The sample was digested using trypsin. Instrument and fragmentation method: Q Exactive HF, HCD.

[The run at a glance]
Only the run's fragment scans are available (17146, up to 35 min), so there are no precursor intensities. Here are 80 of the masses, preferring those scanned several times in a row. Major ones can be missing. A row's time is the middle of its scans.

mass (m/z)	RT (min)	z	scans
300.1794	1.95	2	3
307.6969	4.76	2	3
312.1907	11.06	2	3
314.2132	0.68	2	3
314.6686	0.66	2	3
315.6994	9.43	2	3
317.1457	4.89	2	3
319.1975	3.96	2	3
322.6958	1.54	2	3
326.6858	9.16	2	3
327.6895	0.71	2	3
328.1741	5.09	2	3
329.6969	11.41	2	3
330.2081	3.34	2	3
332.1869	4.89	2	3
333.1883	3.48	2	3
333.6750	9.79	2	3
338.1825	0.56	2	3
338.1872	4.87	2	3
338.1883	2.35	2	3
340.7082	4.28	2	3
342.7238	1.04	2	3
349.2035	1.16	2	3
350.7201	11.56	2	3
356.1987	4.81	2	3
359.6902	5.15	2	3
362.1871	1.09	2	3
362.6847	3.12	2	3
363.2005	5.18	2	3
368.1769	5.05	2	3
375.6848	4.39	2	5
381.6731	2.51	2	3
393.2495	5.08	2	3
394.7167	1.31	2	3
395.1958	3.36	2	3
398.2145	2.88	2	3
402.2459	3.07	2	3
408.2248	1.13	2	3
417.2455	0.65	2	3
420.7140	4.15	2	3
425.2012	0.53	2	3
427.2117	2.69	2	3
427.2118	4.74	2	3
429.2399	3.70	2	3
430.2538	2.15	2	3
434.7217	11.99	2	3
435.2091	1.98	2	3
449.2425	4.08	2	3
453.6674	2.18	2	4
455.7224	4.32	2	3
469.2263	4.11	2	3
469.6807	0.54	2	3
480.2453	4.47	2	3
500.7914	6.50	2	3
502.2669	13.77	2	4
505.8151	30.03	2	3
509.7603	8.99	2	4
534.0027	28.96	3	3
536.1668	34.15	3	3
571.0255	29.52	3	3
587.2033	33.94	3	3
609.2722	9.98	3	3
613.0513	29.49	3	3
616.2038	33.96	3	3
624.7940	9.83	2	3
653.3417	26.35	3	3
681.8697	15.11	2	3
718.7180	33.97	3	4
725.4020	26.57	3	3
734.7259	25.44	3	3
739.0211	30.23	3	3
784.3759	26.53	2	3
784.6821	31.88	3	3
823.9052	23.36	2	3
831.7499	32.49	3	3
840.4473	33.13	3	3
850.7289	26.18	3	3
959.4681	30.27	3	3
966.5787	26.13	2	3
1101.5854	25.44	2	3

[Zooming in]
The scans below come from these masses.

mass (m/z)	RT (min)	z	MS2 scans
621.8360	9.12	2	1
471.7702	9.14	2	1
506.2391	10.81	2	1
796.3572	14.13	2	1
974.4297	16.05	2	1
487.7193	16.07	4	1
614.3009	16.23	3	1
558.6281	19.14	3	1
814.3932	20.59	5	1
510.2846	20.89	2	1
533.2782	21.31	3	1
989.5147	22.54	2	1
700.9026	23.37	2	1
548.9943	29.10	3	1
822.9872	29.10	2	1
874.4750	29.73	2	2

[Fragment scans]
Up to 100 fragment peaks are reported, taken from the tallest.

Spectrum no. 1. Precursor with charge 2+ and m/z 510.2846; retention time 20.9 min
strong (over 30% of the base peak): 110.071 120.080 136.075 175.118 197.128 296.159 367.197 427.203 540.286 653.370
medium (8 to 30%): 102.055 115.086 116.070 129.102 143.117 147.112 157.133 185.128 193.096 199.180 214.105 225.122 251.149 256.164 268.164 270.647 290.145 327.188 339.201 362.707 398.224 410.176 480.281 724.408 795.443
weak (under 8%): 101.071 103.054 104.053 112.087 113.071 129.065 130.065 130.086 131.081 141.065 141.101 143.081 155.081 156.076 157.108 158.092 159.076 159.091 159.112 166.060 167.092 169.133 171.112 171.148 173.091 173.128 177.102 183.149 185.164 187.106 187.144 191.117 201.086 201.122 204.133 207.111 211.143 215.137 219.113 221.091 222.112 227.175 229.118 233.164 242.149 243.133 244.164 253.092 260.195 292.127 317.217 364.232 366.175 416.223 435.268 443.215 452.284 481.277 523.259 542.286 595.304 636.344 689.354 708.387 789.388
Peaks accounted for: [(296.159, "b3"), (540.286, "y4"), (175.118, "y1"), (427.203, "y3"), (367.197, "b4"), (653.370, "y5"), (197.128, "a2"), (110.071, "Imm-H"), (724.408, "y6"), (268.164, "a3"), (339.201, "a4"), (290.145, "y2"), (270.647, "y4^2"), (327.188, "y5^2"), (795.443, "y7"), (157.133, "int LA-CO"), (362.707, "y6^2"), (199.180, "int LL-CO"), (480.281, "b5"), (185.128, "int LA"), (225.122, "b2"), (251.149, "int LH"), (256.164, "int LAA"), (410.176, "y3-NH3"), (398.224, "y7^2"), (115.086, "int AA-CO"), (227.175, "int LL"), (158.092, "y1-NH3"), (143.081, "int AA"), (112.087, "Imm-R-NH3"), (207.111, "b2-H2O"), (101.071, "Imm-Q"), (253.092, "int HD"), (523.259, "y4-NH3"), (636.344, "y5-NH3"), (452.284, "a5"), (364.232, "int LLH"), (366.175, "int LHD"), (157.108, "y1-H2O"), (435.268, "int ALLH")]
Hits:
1. [Gln->pyro-Glu]-QLAALLHDR, 0.99

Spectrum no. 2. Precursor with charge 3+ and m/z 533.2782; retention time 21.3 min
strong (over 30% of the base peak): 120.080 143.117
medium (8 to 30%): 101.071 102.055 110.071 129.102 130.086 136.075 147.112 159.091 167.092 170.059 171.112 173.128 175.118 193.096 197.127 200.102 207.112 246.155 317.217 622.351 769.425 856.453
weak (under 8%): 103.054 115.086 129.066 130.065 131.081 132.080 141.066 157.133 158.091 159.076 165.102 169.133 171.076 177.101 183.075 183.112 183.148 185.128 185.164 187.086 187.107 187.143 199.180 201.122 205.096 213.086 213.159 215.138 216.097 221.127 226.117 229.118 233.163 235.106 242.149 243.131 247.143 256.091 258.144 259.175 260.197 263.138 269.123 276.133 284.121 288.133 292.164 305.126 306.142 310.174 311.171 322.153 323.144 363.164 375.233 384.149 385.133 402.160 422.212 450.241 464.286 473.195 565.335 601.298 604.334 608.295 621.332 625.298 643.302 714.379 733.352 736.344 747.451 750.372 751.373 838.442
Peaks accounted for: [(120.080, "Imm-F"), (143.117, "a2"), (622.351, "y6"), (129.102, "y1-H2O"), (171.112, "b2"), (147.112, "y1"), (101.071, "Imm-Q"), (130.086, "y1-NH3"), (769.425, "y7"), (856.453, "y8"), (317.217, "y3"), (242.149, "b3"), (464.286, "y4"), (565.335, "y5"), (260.197, "y2"), (402.160, "int QGTD"), (838.442, "y8-H2O"), (363.164, "int GTFG"), (306.142, "int FGT"), (643.302, "b7"), (288.133, "int FGT-H2O"), (625.298, "b7-H2O")]
Hits:
1. GLAQGTDVSFGTFGLK, 0.99

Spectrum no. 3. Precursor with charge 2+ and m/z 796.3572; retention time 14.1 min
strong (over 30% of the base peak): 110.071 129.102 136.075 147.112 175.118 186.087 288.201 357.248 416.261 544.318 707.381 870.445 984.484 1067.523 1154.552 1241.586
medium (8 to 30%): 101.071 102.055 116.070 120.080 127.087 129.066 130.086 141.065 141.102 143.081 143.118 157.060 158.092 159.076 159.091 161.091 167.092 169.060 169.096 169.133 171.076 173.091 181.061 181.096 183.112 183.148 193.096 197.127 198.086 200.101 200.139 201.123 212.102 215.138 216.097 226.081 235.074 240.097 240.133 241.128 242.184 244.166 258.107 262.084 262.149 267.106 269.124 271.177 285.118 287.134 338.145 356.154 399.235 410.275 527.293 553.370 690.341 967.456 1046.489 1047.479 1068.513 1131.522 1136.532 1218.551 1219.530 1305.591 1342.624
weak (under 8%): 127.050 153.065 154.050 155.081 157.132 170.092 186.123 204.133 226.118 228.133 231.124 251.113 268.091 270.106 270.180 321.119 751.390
Peaks accounted for: [(186.087, "b2"), (707.381, "y5"), (175.118, "y1"), (984.484, "y7"), (544.318, "y4"), (1154.552, "y9-CH4SO"), (870.445, "y6"), (136.075, "Imm-Y"), (416.261, "y3"), (1241.586, "y10-CH4SO"), (288.201, "y2"), (1067.523, "y8-CH4SO"), (287.134, "b3"), (169.060, "b2-NH3"), (158.092, "a2"), (269.124, "b3-H2O"), (101.071, "Imm-Q"), (1218.551, "y9"), (216.097, "int NT"), (1305.591, "y10"), (356.154, "b4-H2O"), (1131.522, "y8"), (198.086, "int NT-H2O"), (967.456, "y7-NH3"), (235.074, "int SM[Oxidation]"), (262.084, "int M[Oxidation]N"), (399.235, "y3-NH3"), (527.293, "y4-NH3"), (271.177, "y2-NH3"), (270.106, "b3-NH3")]
Hits:
1. ANTSSM[Oxidation]NYYQQLR, 0.99

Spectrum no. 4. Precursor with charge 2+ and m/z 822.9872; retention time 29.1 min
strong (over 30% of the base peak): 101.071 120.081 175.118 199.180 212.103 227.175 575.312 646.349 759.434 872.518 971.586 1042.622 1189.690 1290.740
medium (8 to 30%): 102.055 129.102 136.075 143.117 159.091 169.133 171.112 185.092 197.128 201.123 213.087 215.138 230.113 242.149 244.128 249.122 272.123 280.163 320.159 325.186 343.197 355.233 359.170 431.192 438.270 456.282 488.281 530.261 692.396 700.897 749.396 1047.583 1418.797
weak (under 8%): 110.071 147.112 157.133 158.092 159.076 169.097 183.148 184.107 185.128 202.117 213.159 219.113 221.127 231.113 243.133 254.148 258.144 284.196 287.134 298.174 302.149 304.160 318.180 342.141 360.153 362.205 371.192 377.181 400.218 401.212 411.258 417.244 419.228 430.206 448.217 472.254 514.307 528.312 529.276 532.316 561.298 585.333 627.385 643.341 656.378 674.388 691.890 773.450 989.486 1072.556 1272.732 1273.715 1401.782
Peaks accounted for: [(1042.622, "y10"), (872.518, "y8"), (759.434, "y7"), (971.586, "y9"), (101.071, "Imm-Q"), (175.118, "y1"), (199.180, "a2"), (1290.740, "y12"), (646.349, "y6"), (1189.690, "y11"), (120.081, "Imm-F"), (227.175, "b2"), (212.103, "int QT-H2O"), (575.312, "y5"), (230.113, "int QT"), (355.233, "b3"), (320.159, "int TFA"), (242.149, "int LQ"), (488.281, "y4"), (1418.797, "y13"), (438.270, "b4-H2O"), (249.122, "int TF"), (343.197, "int LQT"), (325.186, "int LQT-H2O"), (700.897, "y13-H2O^2"), (456.282, "b4"), (359.170, "int QTF-H2O"), (171.112, "int AV"), (102.055, "Imm-E"), (143.117, "int AV-CO"), (215.138, "int LE-CO"), (157.133, "int IA-CO"), (674.388, "b6"), (1272.732, "y12-H2O"), (158.092, "y1-NH3"), (417.244, "y3"), (656.378, "b6-H2O"), (284.196, "int AVL"), (185.128, "int IA"), (202.117, "int QT-CO"), (448.217, "int QTFA"), (318.180, "int FAV"), (213.159, "int VL"), (219.113, "int FA"), (773.450, "b7"), (585.333, "b5-H2O"), (304.160, "y2"), (419.228, "int TFAV"), (377.181, "int QTF"), (221.127, "int TF-CO"), (159.076, "int AS"), (287.134, "y2-NH3"), (243.133, "int LE"), (302.149, "int TFA-H2O"), (231.113, "int TF-H2O"), (400.218, "y3-NH3"), (1273.715, "y12-NH3")]
Hits:
1. LLQTFAVLIASALER, 0.99

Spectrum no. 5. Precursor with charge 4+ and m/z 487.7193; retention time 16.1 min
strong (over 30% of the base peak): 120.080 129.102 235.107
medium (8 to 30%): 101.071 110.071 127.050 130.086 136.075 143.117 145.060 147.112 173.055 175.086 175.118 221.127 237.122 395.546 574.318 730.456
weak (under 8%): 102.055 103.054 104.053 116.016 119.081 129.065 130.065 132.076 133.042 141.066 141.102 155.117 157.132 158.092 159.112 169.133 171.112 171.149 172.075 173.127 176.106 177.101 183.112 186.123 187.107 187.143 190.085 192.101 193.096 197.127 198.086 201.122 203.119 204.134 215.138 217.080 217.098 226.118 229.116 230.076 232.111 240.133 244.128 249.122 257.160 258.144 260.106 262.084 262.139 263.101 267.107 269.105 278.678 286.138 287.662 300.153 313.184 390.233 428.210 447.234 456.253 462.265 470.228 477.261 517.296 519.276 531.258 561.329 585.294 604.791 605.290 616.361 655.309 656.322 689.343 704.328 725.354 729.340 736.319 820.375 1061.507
Peaks accounted for: [(120.080, "Imm-F"), (235.107, "a2"), (129.102, "y1-H2O"), (574.318, "y5"), (147.112, "y1"), (130.086, "y1-NH3"), (263.101, "b2"), (102.055, "Imm-E"), (262.139, "y2"), (230.076, "int DGG"), (390.233, "y3"), (689.343, "y6"), (287.662, "y5^2"), (244.128, "y2-H2O"), (477.261, "y4"), (655.309, "y11^2"), (313.184, "int PSK"), (605.290, "y10^2 M+1"), (604.791, "y10^2"), (428.210, "int KDPS"), (187.107, "y3-NH3^2"), (531.258, "y9^2"), (1061.507, "y9")]
Hits:
1. DFDGGFTFDEKDPSKDK, 0.99

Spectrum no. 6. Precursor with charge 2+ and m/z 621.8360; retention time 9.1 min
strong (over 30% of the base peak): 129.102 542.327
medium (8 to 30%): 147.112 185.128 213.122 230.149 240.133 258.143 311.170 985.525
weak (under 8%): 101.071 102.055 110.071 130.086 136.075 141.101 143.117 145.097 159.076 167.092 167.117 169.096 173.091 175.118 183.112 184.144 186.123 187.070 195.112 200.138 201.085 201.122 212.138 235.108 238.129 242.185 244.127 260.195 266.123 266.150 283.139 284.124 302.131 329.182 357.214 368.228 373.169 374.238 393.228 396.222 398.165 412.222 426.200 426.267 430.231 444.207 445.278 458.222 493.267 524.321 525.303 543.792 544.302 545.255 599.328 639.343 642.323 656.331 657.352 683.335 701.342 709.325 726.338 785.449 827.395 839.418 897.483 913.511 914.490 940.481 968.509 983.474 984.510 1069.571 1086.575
Peaks accounted for: [(129.102, "a1"), (542.327, "y5"), (240.133, "b2-H2O"), (258.143, "b2"), (147.112, "y1"), (230.149, "a2"), (985.525, "y9"), (311.170, "b3-H2O"), (1086.575, "y10"), (130.086, "y1-NH3"), (283.139, "int PAN"), (701.342, "b6"), (657.352, "y6"), (260.195, "y2"), (785.449, "y7"), (914.490, "y8"), (396.222, "int PANL"), (374.238, "y3"), (543.792, "y10^2"), (173.091, "int TA"), (444.207, "int AEKD"), (169.096, "int PA"), (525.303, "y5-NH3"), (329.182, "b3"), (458.222, "b4"), (145.097, "int TA-CO"), (141.101, "int PA-CO"), (357.214, "y3-NH3"), (639.343, "y6-H2O"), (242.185, "y2-H2O"), (244.127, "int KD"), (398.165, "int DPAN"), (493.267, "y9^2"), (373.169, "int EKD"), (983.474, "b9"), (683.335, "b6-H2O"), (201.085, "int AE"), (302.131, "int TAE"), (102.055, "Imm-E"), (393.228, "y7^2"), (445.278, "y4"), (284.124, "int DPA")]
Hits:
1. [Carbamidomethyl]-VTAEKDPANLK, 0.90

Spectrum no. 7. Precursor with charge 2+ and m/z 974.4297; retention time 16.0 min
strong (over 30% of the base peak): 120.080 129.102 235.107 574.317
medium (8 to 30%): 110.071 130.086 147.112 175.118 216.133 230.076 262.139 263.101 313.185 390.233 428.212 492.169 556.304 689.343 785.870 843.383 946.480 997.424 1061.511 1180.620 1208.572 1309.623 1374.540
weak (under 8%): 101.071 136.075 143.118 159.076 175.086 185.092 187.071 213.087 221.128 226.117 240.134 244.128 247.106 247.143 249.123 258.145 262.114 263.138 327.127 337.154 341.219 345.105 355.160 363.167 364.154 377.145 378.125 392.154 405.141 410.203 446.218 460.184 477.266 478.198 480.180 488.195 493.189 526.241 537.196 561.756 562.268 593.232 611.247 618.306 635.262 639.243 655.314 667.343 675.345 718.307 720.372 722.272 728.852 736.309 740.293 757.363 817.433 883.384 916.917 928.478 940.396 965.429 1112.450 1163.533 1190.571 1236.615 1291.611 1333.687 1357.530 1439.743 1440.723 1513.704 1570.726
Same neutral mass as scan 5, at another charge and at about the same time. Recurring here: that scan's y1, y2, y3, y4, y5, y6, y9 and y11^2.
Peaks accounted for: [(574.317, "y5"), (235.107, "a2"), (129.102, "y1-H2O"), (120.080, "Imm-F"), (262.139, "y2"), (1374.540, "b12"), (263.101, "b2"), (1309.623, "y11"), (428.212, "int KDPS"), (785.870, "y14^2"), (1208.572, "y10"), (492.169, "b5"), (689.343, "y6"), (1061.511, "y9"), (313.185, "int PSK"), (147.112, "y1"), (946.480, "y8"), (390.233, "y3"), (556.304, "y5-H2O"), (843.383, "y15^2"), (230.076, "int DGG"), (216.133, "int SK"), (130.086, "y1-NH3"), (477.266, "y4"), (736.309, "b13^2"), (965.429, "precursor-H2O^2"), (722.272, "b7-H2O"), (817.433, "y7"), (378.125, "b3"), (655.314, "y11^2"), (377.145, "int FDGG"), (244.128, "y2-H2O"), (639.243, "b6"), (185.092, "int PS"), (221.128, "int FT-CO"), (249.123, "int FT"), (916.917, "y16^2"), (611.247, "a6"), (740.293, "b7"), (213.087, "int DP"), (493.189, "int TFDE"), (258.145, "int EK"), (728.852, "y12^2"), (488.195, "int DEKD"), (928.478, "y8-H2O"), (1190.571, "y10-H2O"), (363.167, "int GGFT"), (1513.704, "y13"), (1570.726, "y14"), (1357.530, "b12-NH3"), (1291.611, "y11-H2O"), (757.363, "y13^2"), (240.134, "int EK-H2O")]
Hits:
1. DFDGGFTFDEKDPSKDK, 0.99

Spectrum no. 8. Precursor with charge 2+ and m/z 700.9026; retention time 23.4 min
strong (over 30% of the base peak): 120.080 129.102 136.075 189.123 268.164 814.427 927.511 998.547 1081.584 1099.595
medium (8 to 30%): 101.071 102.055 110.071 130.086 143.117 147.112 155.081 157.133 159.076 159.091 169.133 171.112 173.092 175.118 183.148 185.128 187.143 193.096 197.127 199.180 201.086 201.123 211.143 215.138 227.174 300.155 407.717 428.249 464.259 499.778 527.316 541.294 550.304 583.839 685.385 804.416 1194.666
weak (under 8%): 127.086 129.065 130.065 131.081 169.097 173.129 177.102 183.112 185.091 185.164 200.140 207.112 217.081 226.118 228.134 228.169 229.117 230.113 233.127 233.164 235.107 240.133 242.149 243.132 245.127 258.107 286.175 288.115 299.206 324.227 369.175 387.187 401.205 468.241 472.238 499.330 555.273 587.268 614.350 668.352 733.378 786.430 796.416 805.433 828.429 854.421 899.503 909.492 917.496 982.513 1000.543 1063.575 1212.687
Peaks accounted for: [(1081.584, "b11-H2O"), (814.427, "b8"), (189.123, "y2"), (927.511, "b9"), (268.164, "int LAT-H2O"), (1099.595, "b11"), (998.547, "b10"), (187.143, "int TI-CO"), (155.081, "int AT-H2O"), (199.180, "int IL-CO"), (464.259, "b9^2"), (527.316, "b5"), (541.294, "b11-H2O^2"), (102.055, "Imm-E"), (227.174, "int IL"), (215.138, "int TI"), (407.717, "b8^2"), (159.076, "int SA"), (171.112, "y2-H2O"), (211.143, "b2-NH3"), (685.385, "b7"), (550.304, "b11^2"), (1194.666, "b12-H2O"), (428.249, "b4"), (201.086, "int AE"), (197.127, "int TI-H2O"), (185.128, "int LA"), (499.778, "b10^2"), (173.092, "int AT"), (201.123, "int EV-CO"), (300.155, "int VAE"), (157.133, "int LA-CO"), (243.132, "int EL"), (229.117, "int EV"), (131.081, "int SA-CO"), (1212.687, "b12"), (614.350, "b6"), (228.169, "b2"), (387.187, "int AEVS"), (299.206, "b3"), (796.416, "b8-H2O"), (909.492, "b9-H2O"), (286.175, "int LAT"), (786.430, "a8")]
Hits:
1. KVAEVSAELATILG, 0.99

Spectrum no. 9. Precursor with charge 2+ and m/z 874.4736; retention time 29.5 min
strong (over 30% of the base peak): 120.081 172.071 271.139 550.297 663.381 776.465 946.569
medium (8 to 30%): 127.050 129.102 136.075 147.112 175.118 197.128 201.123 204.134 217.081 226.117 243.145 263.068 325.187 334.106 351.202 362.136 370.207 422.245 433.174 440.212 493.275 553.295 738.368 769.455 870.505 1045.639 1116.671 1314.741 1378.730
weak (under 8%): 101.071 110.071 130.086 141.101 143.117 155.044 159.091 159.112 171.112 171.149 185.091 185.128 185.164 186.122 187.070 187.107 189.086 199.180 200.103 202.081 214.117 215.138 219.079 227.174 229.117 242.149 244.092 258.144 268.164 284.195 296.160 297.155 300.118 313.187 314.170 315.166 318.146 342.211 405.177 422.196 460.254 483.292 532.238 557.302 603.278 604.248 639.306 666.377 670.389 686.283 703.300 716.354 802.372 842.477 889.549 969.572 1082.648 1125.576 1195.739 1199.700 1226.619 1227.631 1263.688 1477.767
Peaks accounted for: [(172.071, "b2"), (271.139, "b3"), (946.569, "y10"), (550.297, "y6"), (663.381, "y7"), (120.081, "Imm-F"), (776.465, "y8"), (204.134, "y2"), (351.202, "y3"), (243.145, "a3"), (129.102, "y1-H2O"), (1045.639, "y11"), (1378.730, "y14"), (147.112, "y1"), (1116.671, "y12"), (1314.741, "y14-CH4SO"), (433.174, "int VDM[Oxidation]A"), (334.106, "int DM[Oxidation]A"), (263.068, "int DM[Oxidation]"), (493.275, "y5"), (370.207, "b4"), (362.136, "int VDM[Oxidation]"), (143.117, "int AV-CO"), (186.122, "y2-H2O"), (284.195, "int GII"), (155.044, "b2-NH3"), (200.103, "int GAA"), (703.300, "b7"), (342.211, "a4"), (889.549, "y9"), (171.112, "int AV"), (242.149, "int IGA"), (639.306, "b7-CH4SO"), (313.187, "int NVV"), (130.086, "y1-NH3"), (219.079, "int M[Oxidation]A"), (187.107, "y2-NH3"), (686.283, "b7-NH3"), (314.170, "int VVD"), (227.174, "int II"), (802.372, "b8"), (842.477, "precursor-CH4SO^2"), (199.180, "int II-CO"), (214.117, "int NV"), (318.146, "int M[Oxidation]AV")]
Hits:
1. GNVVDM[Oxidation]AVGIIIGAAFGK, 0.99

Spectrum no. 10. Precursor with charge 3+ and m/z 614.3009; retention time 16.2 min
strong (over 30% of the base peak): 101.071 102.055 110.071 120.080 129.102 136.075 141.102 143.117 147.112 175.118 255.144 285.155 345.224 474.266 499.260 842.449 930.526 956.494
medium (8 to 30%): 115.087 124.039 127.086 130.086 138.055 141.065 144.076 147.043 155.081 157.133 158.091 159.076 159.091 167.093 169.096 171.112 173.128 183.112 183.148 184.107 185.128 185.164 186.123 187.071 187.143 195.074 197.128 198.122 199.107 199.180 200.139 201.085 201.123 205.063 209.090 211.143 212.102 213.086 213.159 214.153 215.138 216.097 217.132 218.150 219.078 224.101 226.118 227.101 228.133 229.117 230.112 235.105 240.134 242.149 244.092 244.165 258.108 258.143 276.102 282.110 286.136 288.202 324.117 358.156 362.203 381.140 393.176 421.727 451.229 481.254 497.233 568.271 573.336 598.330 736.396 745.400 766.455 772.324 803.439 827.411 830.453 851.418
Peaks accounted for: [(129.102, "y1-H2O"), (120.080, "Imm-F"), (842.449, "y8"), (110.071, "Imm-H"), (499.260, "y5"), (147.112, "y1"), (102.055, "Imm-E"), (285.155, "int GIN"), (956.494, "y9"), (598.330, "y6"), (201.123, "y2-NH3"), (195.074, "b2-NH3"), (228.133, "int GVA"), (362.203, "y4"), (130.086, "y1-NH3"), (421.727, "y8^2"), (212.102, "b2"), (200.139, "y2-H2O"), (568.271, "b6"), (745.400, "y7"), (772.324, "b8"), (218.150, "y2"), (184.107, "a2"), (216.097, "int GSA"), (276.102, "int AM[Oxidation]G"), (381.140, "b4-NH3"), (324.117, "b3-NH3"), (481.254, "y5-H2O"), (286.136, "int EGV"), (497.233, "b5")]
Hits:
1. NPEGVAM[Oxidation]GINPFVHGSAK, 0.99

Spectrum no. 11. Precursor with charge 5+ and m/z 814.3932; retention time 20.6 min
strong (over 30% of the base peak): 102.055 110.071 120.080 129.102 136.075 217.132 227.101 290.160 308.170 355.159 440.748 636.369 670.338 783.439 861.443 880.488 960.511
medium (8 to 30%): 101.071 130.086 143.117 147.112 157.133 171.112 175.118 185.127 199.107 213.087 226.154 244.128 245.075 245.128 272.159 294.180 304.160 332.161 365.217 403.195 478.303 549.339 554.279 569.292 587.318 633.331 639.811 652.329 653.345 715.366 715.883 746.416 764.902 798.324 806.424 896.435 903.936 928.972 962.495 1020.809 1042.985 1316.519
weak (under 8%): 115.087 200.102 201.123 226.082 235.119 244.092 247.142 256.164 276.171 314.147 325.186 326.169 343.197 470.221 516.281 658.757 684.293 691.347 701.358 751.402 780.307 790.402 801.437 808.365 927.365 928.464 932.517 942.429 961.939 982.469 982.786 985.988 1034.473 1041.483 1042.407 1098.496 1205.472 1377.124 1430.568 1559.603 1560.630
Peaks accounted for: [(880.488, "y8"), (308.170, "b3"), (960.511, "b9"), (110.071, "Imm-H"), (440.748, "y8^2"), (136.075, "Imm-Y"), (290.160, "b3-H2O"), (129.102, "y1-H2O"), (670.338, "int PKDEVT"), (102.055, "Imm-E"), (120.080, "Imm-F"), (636.369, "y6"), (227.101, "int PE"), (217.132, "int PF-CO"), (861.443, "b8"), (783.439, "y7"), (355.159, "int PEQ"), (199.107, "int TP"), (147.112, "y1"), (294.180, "y2"), (569.292, "int PKDEV"), (365.217, "y3"), (101.071, "Imm-Q"), (806.424, "b15-H2O^2"), (226.154, "int PK"), (244.128, "int KD"), (245.128, "int PF"), (746.416, "b7"), (185.127, "int AL"), (130.086, "y1-NH3"), (1042.985, "y18^2"), (554.279, "int PDLID"), (587.318, "int PFSALA"), (715.366, "b13^2"), (478.303, "y4"), (633.331, "b6"), (928.972, "b17^2 M+1"), (549.339, "y5"), (143.117, "a2"), (403.195, "int PFSA"), (171.112, "b2"), (653.345, "int PDLIDV"), (903.936, "y16^2"), (764.902, "b14^2"), (245.075, "int DE"), (157.133, "int AL-CO"), (332.161, "int PFS"), (213.087, "int PD"), (272.159, "int SAL"), (235.119, "int HP"), (314.147, "int PFS-H2O"), (516.281, "int PFSAL"), (982.469, "b26^3"), (343.197, "int SALA"), (201.123, "int VT"), (244.092, "int NE"), (932.517, "a9"), (928.464, "b17^2"), (326.169, "int PDL"), (470.221, "int PKDE"), (1098.496, "y19-NH3^2"), (226.082, "int NE-H2O"), (276.171, "y2-H2O"), (256.164, "int ALA"), (1034.473, "y18-NH3^2")]
Hits:
1. GIHPDLIDVPKDEVTPEQYDERPADDNEPFSALAFK, 0.99

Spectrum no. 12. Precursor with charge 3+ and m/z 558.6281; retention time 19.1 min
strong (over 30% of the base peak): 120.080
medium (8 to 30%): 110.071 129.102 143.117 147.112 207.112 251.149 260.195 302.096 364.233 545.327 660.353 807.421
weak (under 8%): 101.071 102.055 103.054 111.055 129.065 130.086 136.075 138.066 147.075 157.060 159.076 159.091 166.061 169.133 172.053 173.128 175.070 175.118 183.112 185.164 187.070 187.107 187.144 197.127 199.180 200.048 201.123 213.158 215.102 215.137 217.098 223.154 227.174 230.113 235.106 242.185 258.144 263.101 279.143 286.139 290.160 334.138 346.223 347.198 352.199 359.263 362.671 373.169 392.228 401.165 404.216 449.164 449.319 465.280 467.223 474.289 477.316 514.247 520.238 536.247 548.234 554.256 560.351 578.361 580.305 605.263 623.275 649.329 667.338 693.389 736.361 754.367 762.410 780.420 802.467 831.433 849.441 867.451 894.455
Peaks accounted for: [(120.080, "Imm-F"), (660.353, "y6"), (364.233, "b3"), (110.071, "Imm-H"), (302.096, "int DAD"), (251.149, "int IH"), (260.195, "y2"), (147.112, "y1"), (545.327, "y5"), (129.102, "y1-H2O"), (207.112, "int SF-CO"), (807.421, "y7"), (401.165, "int DADV"), (477.316, "b4"), (130.086, "y1-NH3"), (286.139, "int ADV"), (693.389, "b6"), (359.263, "y3"), (242.185, "y2-H2O"), (467.223, "int HLTD"), (235.106, "int SF"), (223.154, "int IH-CO"), (263.101, "int FD"), (187.070, "int DA"), (849.441, "b8-H2O"), (199.180, "a2"), (474.289, "y4"), (159.076, "int DA-CO"), (762.410, "b7-H2O"), (449.164, "int FDAD"), (578.361, "b5"), (780.420, "b7"), (187.107, "int DV-CO"), (215.102, "int DV"), (215.137, "int LT"), (867.451, "b8"), (227.174, "b2"), (175.070, "int SS"), (217.098, "int SF-H2O"), (449.319, "a4"), (197.127, "int LT-H2O"), (894.455, "y8"), (346.223, "b3-H2O"), (352.199, "int HLT"), (347.198, "b6^2"), (157.060, "int SS-H2O"), (334.138, "int FDA"), (185.164, "int VL-CO"), (404.216, "y7^2"), (213.158, "int VL"), (560.351, "b5-H2O"), (147.075, "int SS-CO"), (465.280, "int IHLT"), (187.144, "int LT-CO")]
Hits:
1. IIHLTDSSFDADVLK, 0.99

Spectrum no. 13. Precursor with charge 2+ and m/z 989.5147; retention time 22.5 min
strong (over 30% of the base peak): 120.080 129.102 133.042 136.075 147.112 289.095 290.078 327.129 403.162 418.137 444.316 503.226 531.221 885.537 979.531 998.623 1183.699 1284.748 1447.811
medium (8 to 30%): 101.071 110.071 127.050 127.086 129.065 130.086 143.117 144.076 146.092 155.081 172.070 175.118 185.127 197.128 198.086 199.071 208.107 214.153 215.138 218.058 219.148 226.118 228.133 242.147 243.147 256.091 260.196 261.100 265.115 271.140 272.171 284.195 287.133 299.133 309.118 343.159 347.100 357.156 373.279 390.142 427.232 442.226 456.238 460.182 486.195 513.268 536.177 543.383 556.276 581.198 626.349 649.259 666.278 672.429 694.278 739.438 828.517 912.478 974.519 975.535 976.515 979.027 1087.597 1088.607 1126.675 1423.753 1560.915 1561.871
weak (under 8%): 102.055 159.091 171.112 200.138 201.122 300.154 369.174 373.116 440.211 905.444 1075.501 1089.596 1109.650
Peaks accounted for: [(418.137, "b4"), (289.095, "b3"), (885.537, "y9"), (1284.748, "y13"), (1447.811, "y14"), (1183.699, "y12"), (133.042, "Imm-C(cam)"), (290.078, "int C[Carbamidomethyl]E"), (129.102, "y1-H2O"), (503.226, "a5"), (136.075, "Imm-Y"), (531.221, "b5"), (998.623, "y10"), (444.316, "y4"), (147.112, "y1"), (403.162, "int C[Carbamidomethyl]EI"), (347.100, "int GC[Carbamidomethyl]E"), (260.196, "y2"), (218.058, "int GC[Carbamidomethyl]"), (543.383, "y5"), (672.429, "y6"), (373.279, "y3"), (828.517, "y8"), (101.071, "a2"), (390.142, "a4"), (130.086, "y1-NH3"), (143.117, "int IG-CO"), (460.182, "int GC[Carbamidomethyl]EI"), (261.100, "a3"), (287.133, "int TGQ"), (228.133, "int IGG"), (694.278, "b6"), (265.115, "int YT"), (185.127, "int AL"), (242.147, "int QI"), (129.065, "b2"), (1126.675, "y11"), (343.159, "int GGVE"), (214.153, "int QI-CO"), (284.195, "int VAL"), (102.055, "Imm-E"), (171.112, "int IG"), (1109.650, "y11-NH3"), (300.154, "int EVA")]
Hits:
1. AGC[Carbamidomethyl]EIYTGQIGGVEVALLK, 0.99

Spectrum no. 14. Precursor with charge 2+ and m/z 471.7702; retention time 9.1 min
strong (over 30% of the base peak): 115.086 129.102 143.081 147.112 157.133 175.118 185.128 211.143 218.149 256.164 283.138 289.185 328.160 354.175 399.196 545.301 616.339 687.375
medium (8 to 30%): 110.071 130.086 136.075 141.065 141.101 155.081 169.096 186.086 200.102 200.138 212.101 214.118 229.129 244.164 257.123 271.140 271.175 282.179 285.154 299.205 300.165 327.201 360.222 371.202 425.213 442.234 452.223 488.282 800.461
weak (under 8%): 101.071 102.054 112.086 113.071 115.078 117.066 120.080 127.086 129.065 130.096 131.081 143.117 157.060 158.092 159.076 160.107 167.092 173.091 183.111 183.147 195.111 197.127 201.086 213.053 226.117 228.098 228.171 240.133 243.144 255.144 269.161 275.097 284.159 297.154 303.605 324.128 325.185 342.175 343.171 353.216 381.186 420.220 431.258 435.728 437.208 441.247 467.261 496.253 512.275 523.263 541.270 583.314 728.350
Peaks accounted for: [(616.339, "y8"), (256.164, "b3"), (143.081, "b2"), (687.375, "y9"), (545.301, "y7"), (185.128, "int AL"), (157.133, "int AL-CO"), (115.086, "a2"), (129.102, "y1-H2O"), (289.185, "y3"), (218.149, "y2"), (147.112, "y1"), (257.123, "int AAGG"), (214.118, "int AAA"), (360.222, "y4"), (186.086, "int AGG"), (327.201, "b4"), (130.086, "y1-NH3"), (488.282, "y6"), (285.154, "int AAAA"), (299.205, "a4"), (800.461, "y10"), (271.140, "int GAAA"), (200.102, "int AAG"), (271.175, "y3-H2O"), (200.138, "y2-H2O"), (129.065, "int AG"), (583.314, "b8"), (101.071, "int AG-CO"), (431.258, "y5"), (512.275, "b7"), (228.171, "a3")]
Hits:
1. AALAAGGAAAAK, 0.99

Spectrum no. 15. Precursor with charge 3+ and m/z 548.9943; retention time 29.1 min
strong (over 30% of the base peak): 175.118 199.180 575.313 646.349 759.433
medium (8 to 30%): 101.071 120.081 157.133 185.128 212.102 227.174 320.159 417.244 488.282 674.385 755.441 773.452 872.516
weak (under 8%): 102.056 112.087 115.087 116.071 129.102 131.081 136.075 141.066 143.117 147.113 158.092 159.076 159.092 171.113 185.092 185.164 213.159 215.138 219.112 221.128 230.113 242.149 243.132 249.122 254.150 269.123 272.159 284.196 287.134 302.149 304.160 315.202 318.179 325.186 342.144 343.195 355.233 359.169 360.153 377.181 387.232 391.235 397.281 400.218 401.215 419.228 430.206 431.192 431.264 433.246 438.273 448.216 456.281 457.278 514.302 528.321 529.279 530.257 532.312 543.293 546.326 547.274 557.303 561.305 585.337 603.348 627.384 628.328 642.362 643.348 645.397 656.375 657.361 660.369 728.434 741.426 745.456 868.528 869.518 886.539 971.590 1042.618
Same neutral mass as scan 4, at another charge and at about the same time. Recurring here: that scan's y3, y4, y5, y6, y7, y8, y9 and y10.
Peaks accounted for: [(646.349, "y6"), (575.313, "y5"), (759.433, "y7"), (199.180, "a2"), (175.118, "y1"), (488.282, "y4"), (872.516, "y8"), (417.244, "y3"), (227.174, "b2"), (773.452, "b7"), (120.081, "Imm-F"), (674.385, "b6"), (320.159, "int TFA"), (212.102, "int QT-H2O"), (157.133, "int IA-CO"), (185.128, "int IA"), (101.071, "Imm-Q"), (755.441, "b7-H2O"), (304.160, "y2"), (159.076, "int AS"), (230.113, "int QT"), (287.134, "y2-NH3"), (656.375, "b6-H2O"), (419.228, "int TFAV"), (249.122, "int TF"), (886.539, "b8"), (355.233, "b3"), (343.195, "int LQT"), (242.149, "int LQ"), (400.218, "y3-NH3"), (325.186, "int LQT-H2O"), (158.092, "y1-NH3"), (131.081, "int AS-CO"), (221.128, "int TF-CO"), (868.528, "b8-H2O"), (448.216, "int QTFA"), (243.132, "int LE"), (185.164, "int VL-CO"), (219.112, "int FA"), (272.159, "int IAS"), (213.159, "int VL"), (741.426, "y7-H2O"), (318.179, "int FAV"), (657.361, "b6-NH3"), (603.348, "b5"), (971.590, "y9"), (456.281, "b4"), (585.337, "b5-H2O"), (431.264, "int FAVL"), (284.196, "int AVL"), (143.117, "int AV-CO"), (438.273, "b4-H2O"), (1042.618, "y10"), (215.138, "int LE-CO"), (869.518, "b8-NH3"), (254.150, "int IAS-H2O"), (302.149, "int TFA-H2O"), (397.281, "int AVLI"), (171.113, "int AV"), (377.181, "int QTF"), (359.169, "int QTF-H2O"), (112.087, "Imm-R-NH3"), (745.456, "a7"), (141.066, "int AS-H2O"), (557.303, "y5-H2O"), (102.056, "Imm-E")]
Hits:
1. LLQTFAVLIASALER, 0.99

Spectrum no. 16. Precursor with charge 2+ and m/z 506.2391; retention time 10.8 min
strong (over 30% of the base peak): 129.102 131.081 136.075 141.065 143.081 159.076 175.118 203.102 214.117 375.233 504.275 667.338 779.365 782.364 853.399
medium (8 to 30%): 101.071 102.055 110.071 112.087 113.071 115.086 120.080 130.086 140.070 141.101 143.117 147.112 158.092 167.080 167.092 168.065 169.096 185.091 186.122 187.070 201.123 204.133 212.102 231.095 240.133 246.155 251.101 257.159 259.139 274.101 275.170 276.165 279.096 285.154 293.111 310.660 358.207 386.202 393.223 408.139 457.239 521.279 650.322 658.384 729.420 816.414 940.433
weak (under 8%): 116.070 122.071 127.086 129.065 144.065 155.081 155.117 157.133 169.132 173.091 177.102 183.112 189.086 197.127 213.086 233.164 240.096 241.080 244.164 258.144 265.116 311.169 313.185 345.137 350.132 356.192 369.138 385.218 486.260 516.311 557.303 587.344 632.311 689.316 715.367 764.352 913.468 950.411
Peaks accounted for: [(131.081, "a2"), (667.338, "y5"), (159.076, "b2"), (175.118, "y1"), (782.364, "y6"), (136.075, "Imm-Y"), (853.399, "y7"), (504.275, "y4"), (375.233, "y3"), (141.065, "b2-H2O"), (212.102, "b3-H2O"), (259.139, "y2-NH3"), (274.101, "int SAD"), (276.165, "y2"), (251.101, "int DY-CO"), (102.055, "Imm-E"), (940.433, "y8"), (158.092, "y1-NH3"), (293.111, "int YE"), (187.070, "int AD"), (201.123, "int VT"), (279.096, "int DY"), (112.087, "Imm-R-NH3"), (408.139, "int DYE"), (358.207, "y3-NH3"), (265.116, "int YE-CO"), (183.112, "int VT-H2O"), (486.260, "y4-H2O"), (350.132, "int ADY"), (764.352, "y6-H2O"), (345.137, "b4")]
Hits:
1. ASADYEVTR, 0.99

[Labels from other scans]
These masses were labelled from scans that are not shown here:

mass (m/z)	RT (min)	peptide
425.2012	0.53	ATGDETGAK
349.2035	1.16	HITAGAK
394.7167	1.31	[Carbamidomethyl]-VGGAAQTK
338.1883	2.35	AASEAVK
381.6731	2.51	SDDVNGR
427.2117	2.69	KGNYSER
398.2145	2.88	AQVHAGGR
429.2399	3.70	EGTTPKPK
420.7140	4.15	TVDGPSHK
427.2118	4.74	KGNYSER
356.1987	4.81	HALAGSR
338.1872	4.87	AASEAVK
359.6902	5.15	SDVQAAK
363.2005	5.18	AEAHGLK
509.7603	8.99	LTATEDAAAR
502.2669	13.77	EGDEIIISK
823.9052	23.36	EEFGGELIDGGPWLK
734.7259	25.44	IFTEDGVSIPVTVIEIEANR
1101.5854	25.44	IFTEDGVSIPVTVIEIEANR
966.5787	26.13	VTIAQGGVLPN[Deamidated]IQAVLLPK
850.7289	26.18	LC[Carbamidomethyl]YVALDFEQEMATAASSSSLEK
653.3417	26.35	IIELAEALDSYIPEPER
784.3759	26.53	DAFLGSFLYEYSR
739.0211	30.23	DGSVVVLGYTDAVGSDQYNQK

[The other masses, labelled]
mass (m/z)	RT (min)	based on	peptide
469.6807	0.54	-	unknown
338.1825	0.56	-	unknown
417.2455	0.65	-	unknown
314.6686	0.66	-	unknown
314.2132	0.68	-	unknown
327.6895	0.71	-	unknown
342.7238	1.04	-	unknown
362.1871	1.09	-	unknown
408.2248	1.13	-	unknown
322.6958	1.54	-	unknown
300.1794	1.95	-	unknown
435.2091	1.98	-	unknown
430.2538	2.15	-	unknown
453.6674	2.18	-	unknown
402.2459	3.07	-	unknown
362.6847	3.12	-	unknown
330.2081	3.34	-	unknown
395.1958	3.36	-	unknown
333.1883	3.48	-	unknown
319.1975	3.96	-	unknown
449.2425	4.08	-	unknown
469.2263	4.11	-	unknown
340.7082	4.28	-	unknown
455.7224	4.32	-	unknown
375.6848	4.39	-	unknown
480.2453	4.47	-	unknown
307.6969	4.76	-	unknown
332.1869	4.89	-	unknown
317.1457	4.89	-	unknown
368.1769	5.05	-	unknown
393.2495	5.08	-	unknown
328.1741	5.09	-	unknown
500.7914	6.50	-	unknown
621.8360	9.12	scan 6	[Carbamidomethyl]-VTAEKDPANLK
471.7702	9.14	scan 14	AALAAGGAAAAK
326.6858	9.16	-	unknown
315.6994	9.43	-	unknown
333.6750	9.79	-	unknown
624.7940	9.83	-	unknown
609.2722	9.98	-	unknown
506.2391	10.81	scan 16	ASADYEVTR
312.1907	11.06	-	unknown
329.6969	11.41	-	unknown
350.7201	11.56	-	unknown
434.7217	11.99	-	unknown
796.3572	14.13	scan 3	ANTSSM[Oxidation]NYYQQLR
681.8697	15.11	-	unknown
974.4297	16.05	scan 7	DFDGGFTFDEKDPSKDK
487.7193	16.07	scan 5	DFDGGFTFDEKDPSKDK
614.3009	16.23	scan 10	NPEGVAM[Oxidation]GINPFVHGSAK
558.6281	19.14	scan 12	IIHLTDSSFDADVLK
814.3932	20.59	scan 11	GIHPDLIDVPKDEVTPEQYDERPADDNEPFSALAFK
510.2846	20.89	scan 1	[Gln->pyro-Glu]-QLAALLHDR
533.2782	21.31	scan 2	GLAQGTDVSFGTFGLK
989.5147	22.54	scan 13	AGC[Carbamidomethyl]EIYTGQIGGVEVALLK
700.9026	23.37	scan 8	KVAEVSAELATILG
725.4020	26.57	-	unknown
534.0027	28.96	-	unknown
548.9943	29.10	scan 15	LLQTFAVLIASALER
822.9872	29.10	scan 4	LLQTFAVLIASALER
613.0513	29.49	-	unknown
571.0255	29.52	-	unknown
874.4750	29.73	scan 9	GNVVDM[Oxidation]AVGIIIGAAFGK
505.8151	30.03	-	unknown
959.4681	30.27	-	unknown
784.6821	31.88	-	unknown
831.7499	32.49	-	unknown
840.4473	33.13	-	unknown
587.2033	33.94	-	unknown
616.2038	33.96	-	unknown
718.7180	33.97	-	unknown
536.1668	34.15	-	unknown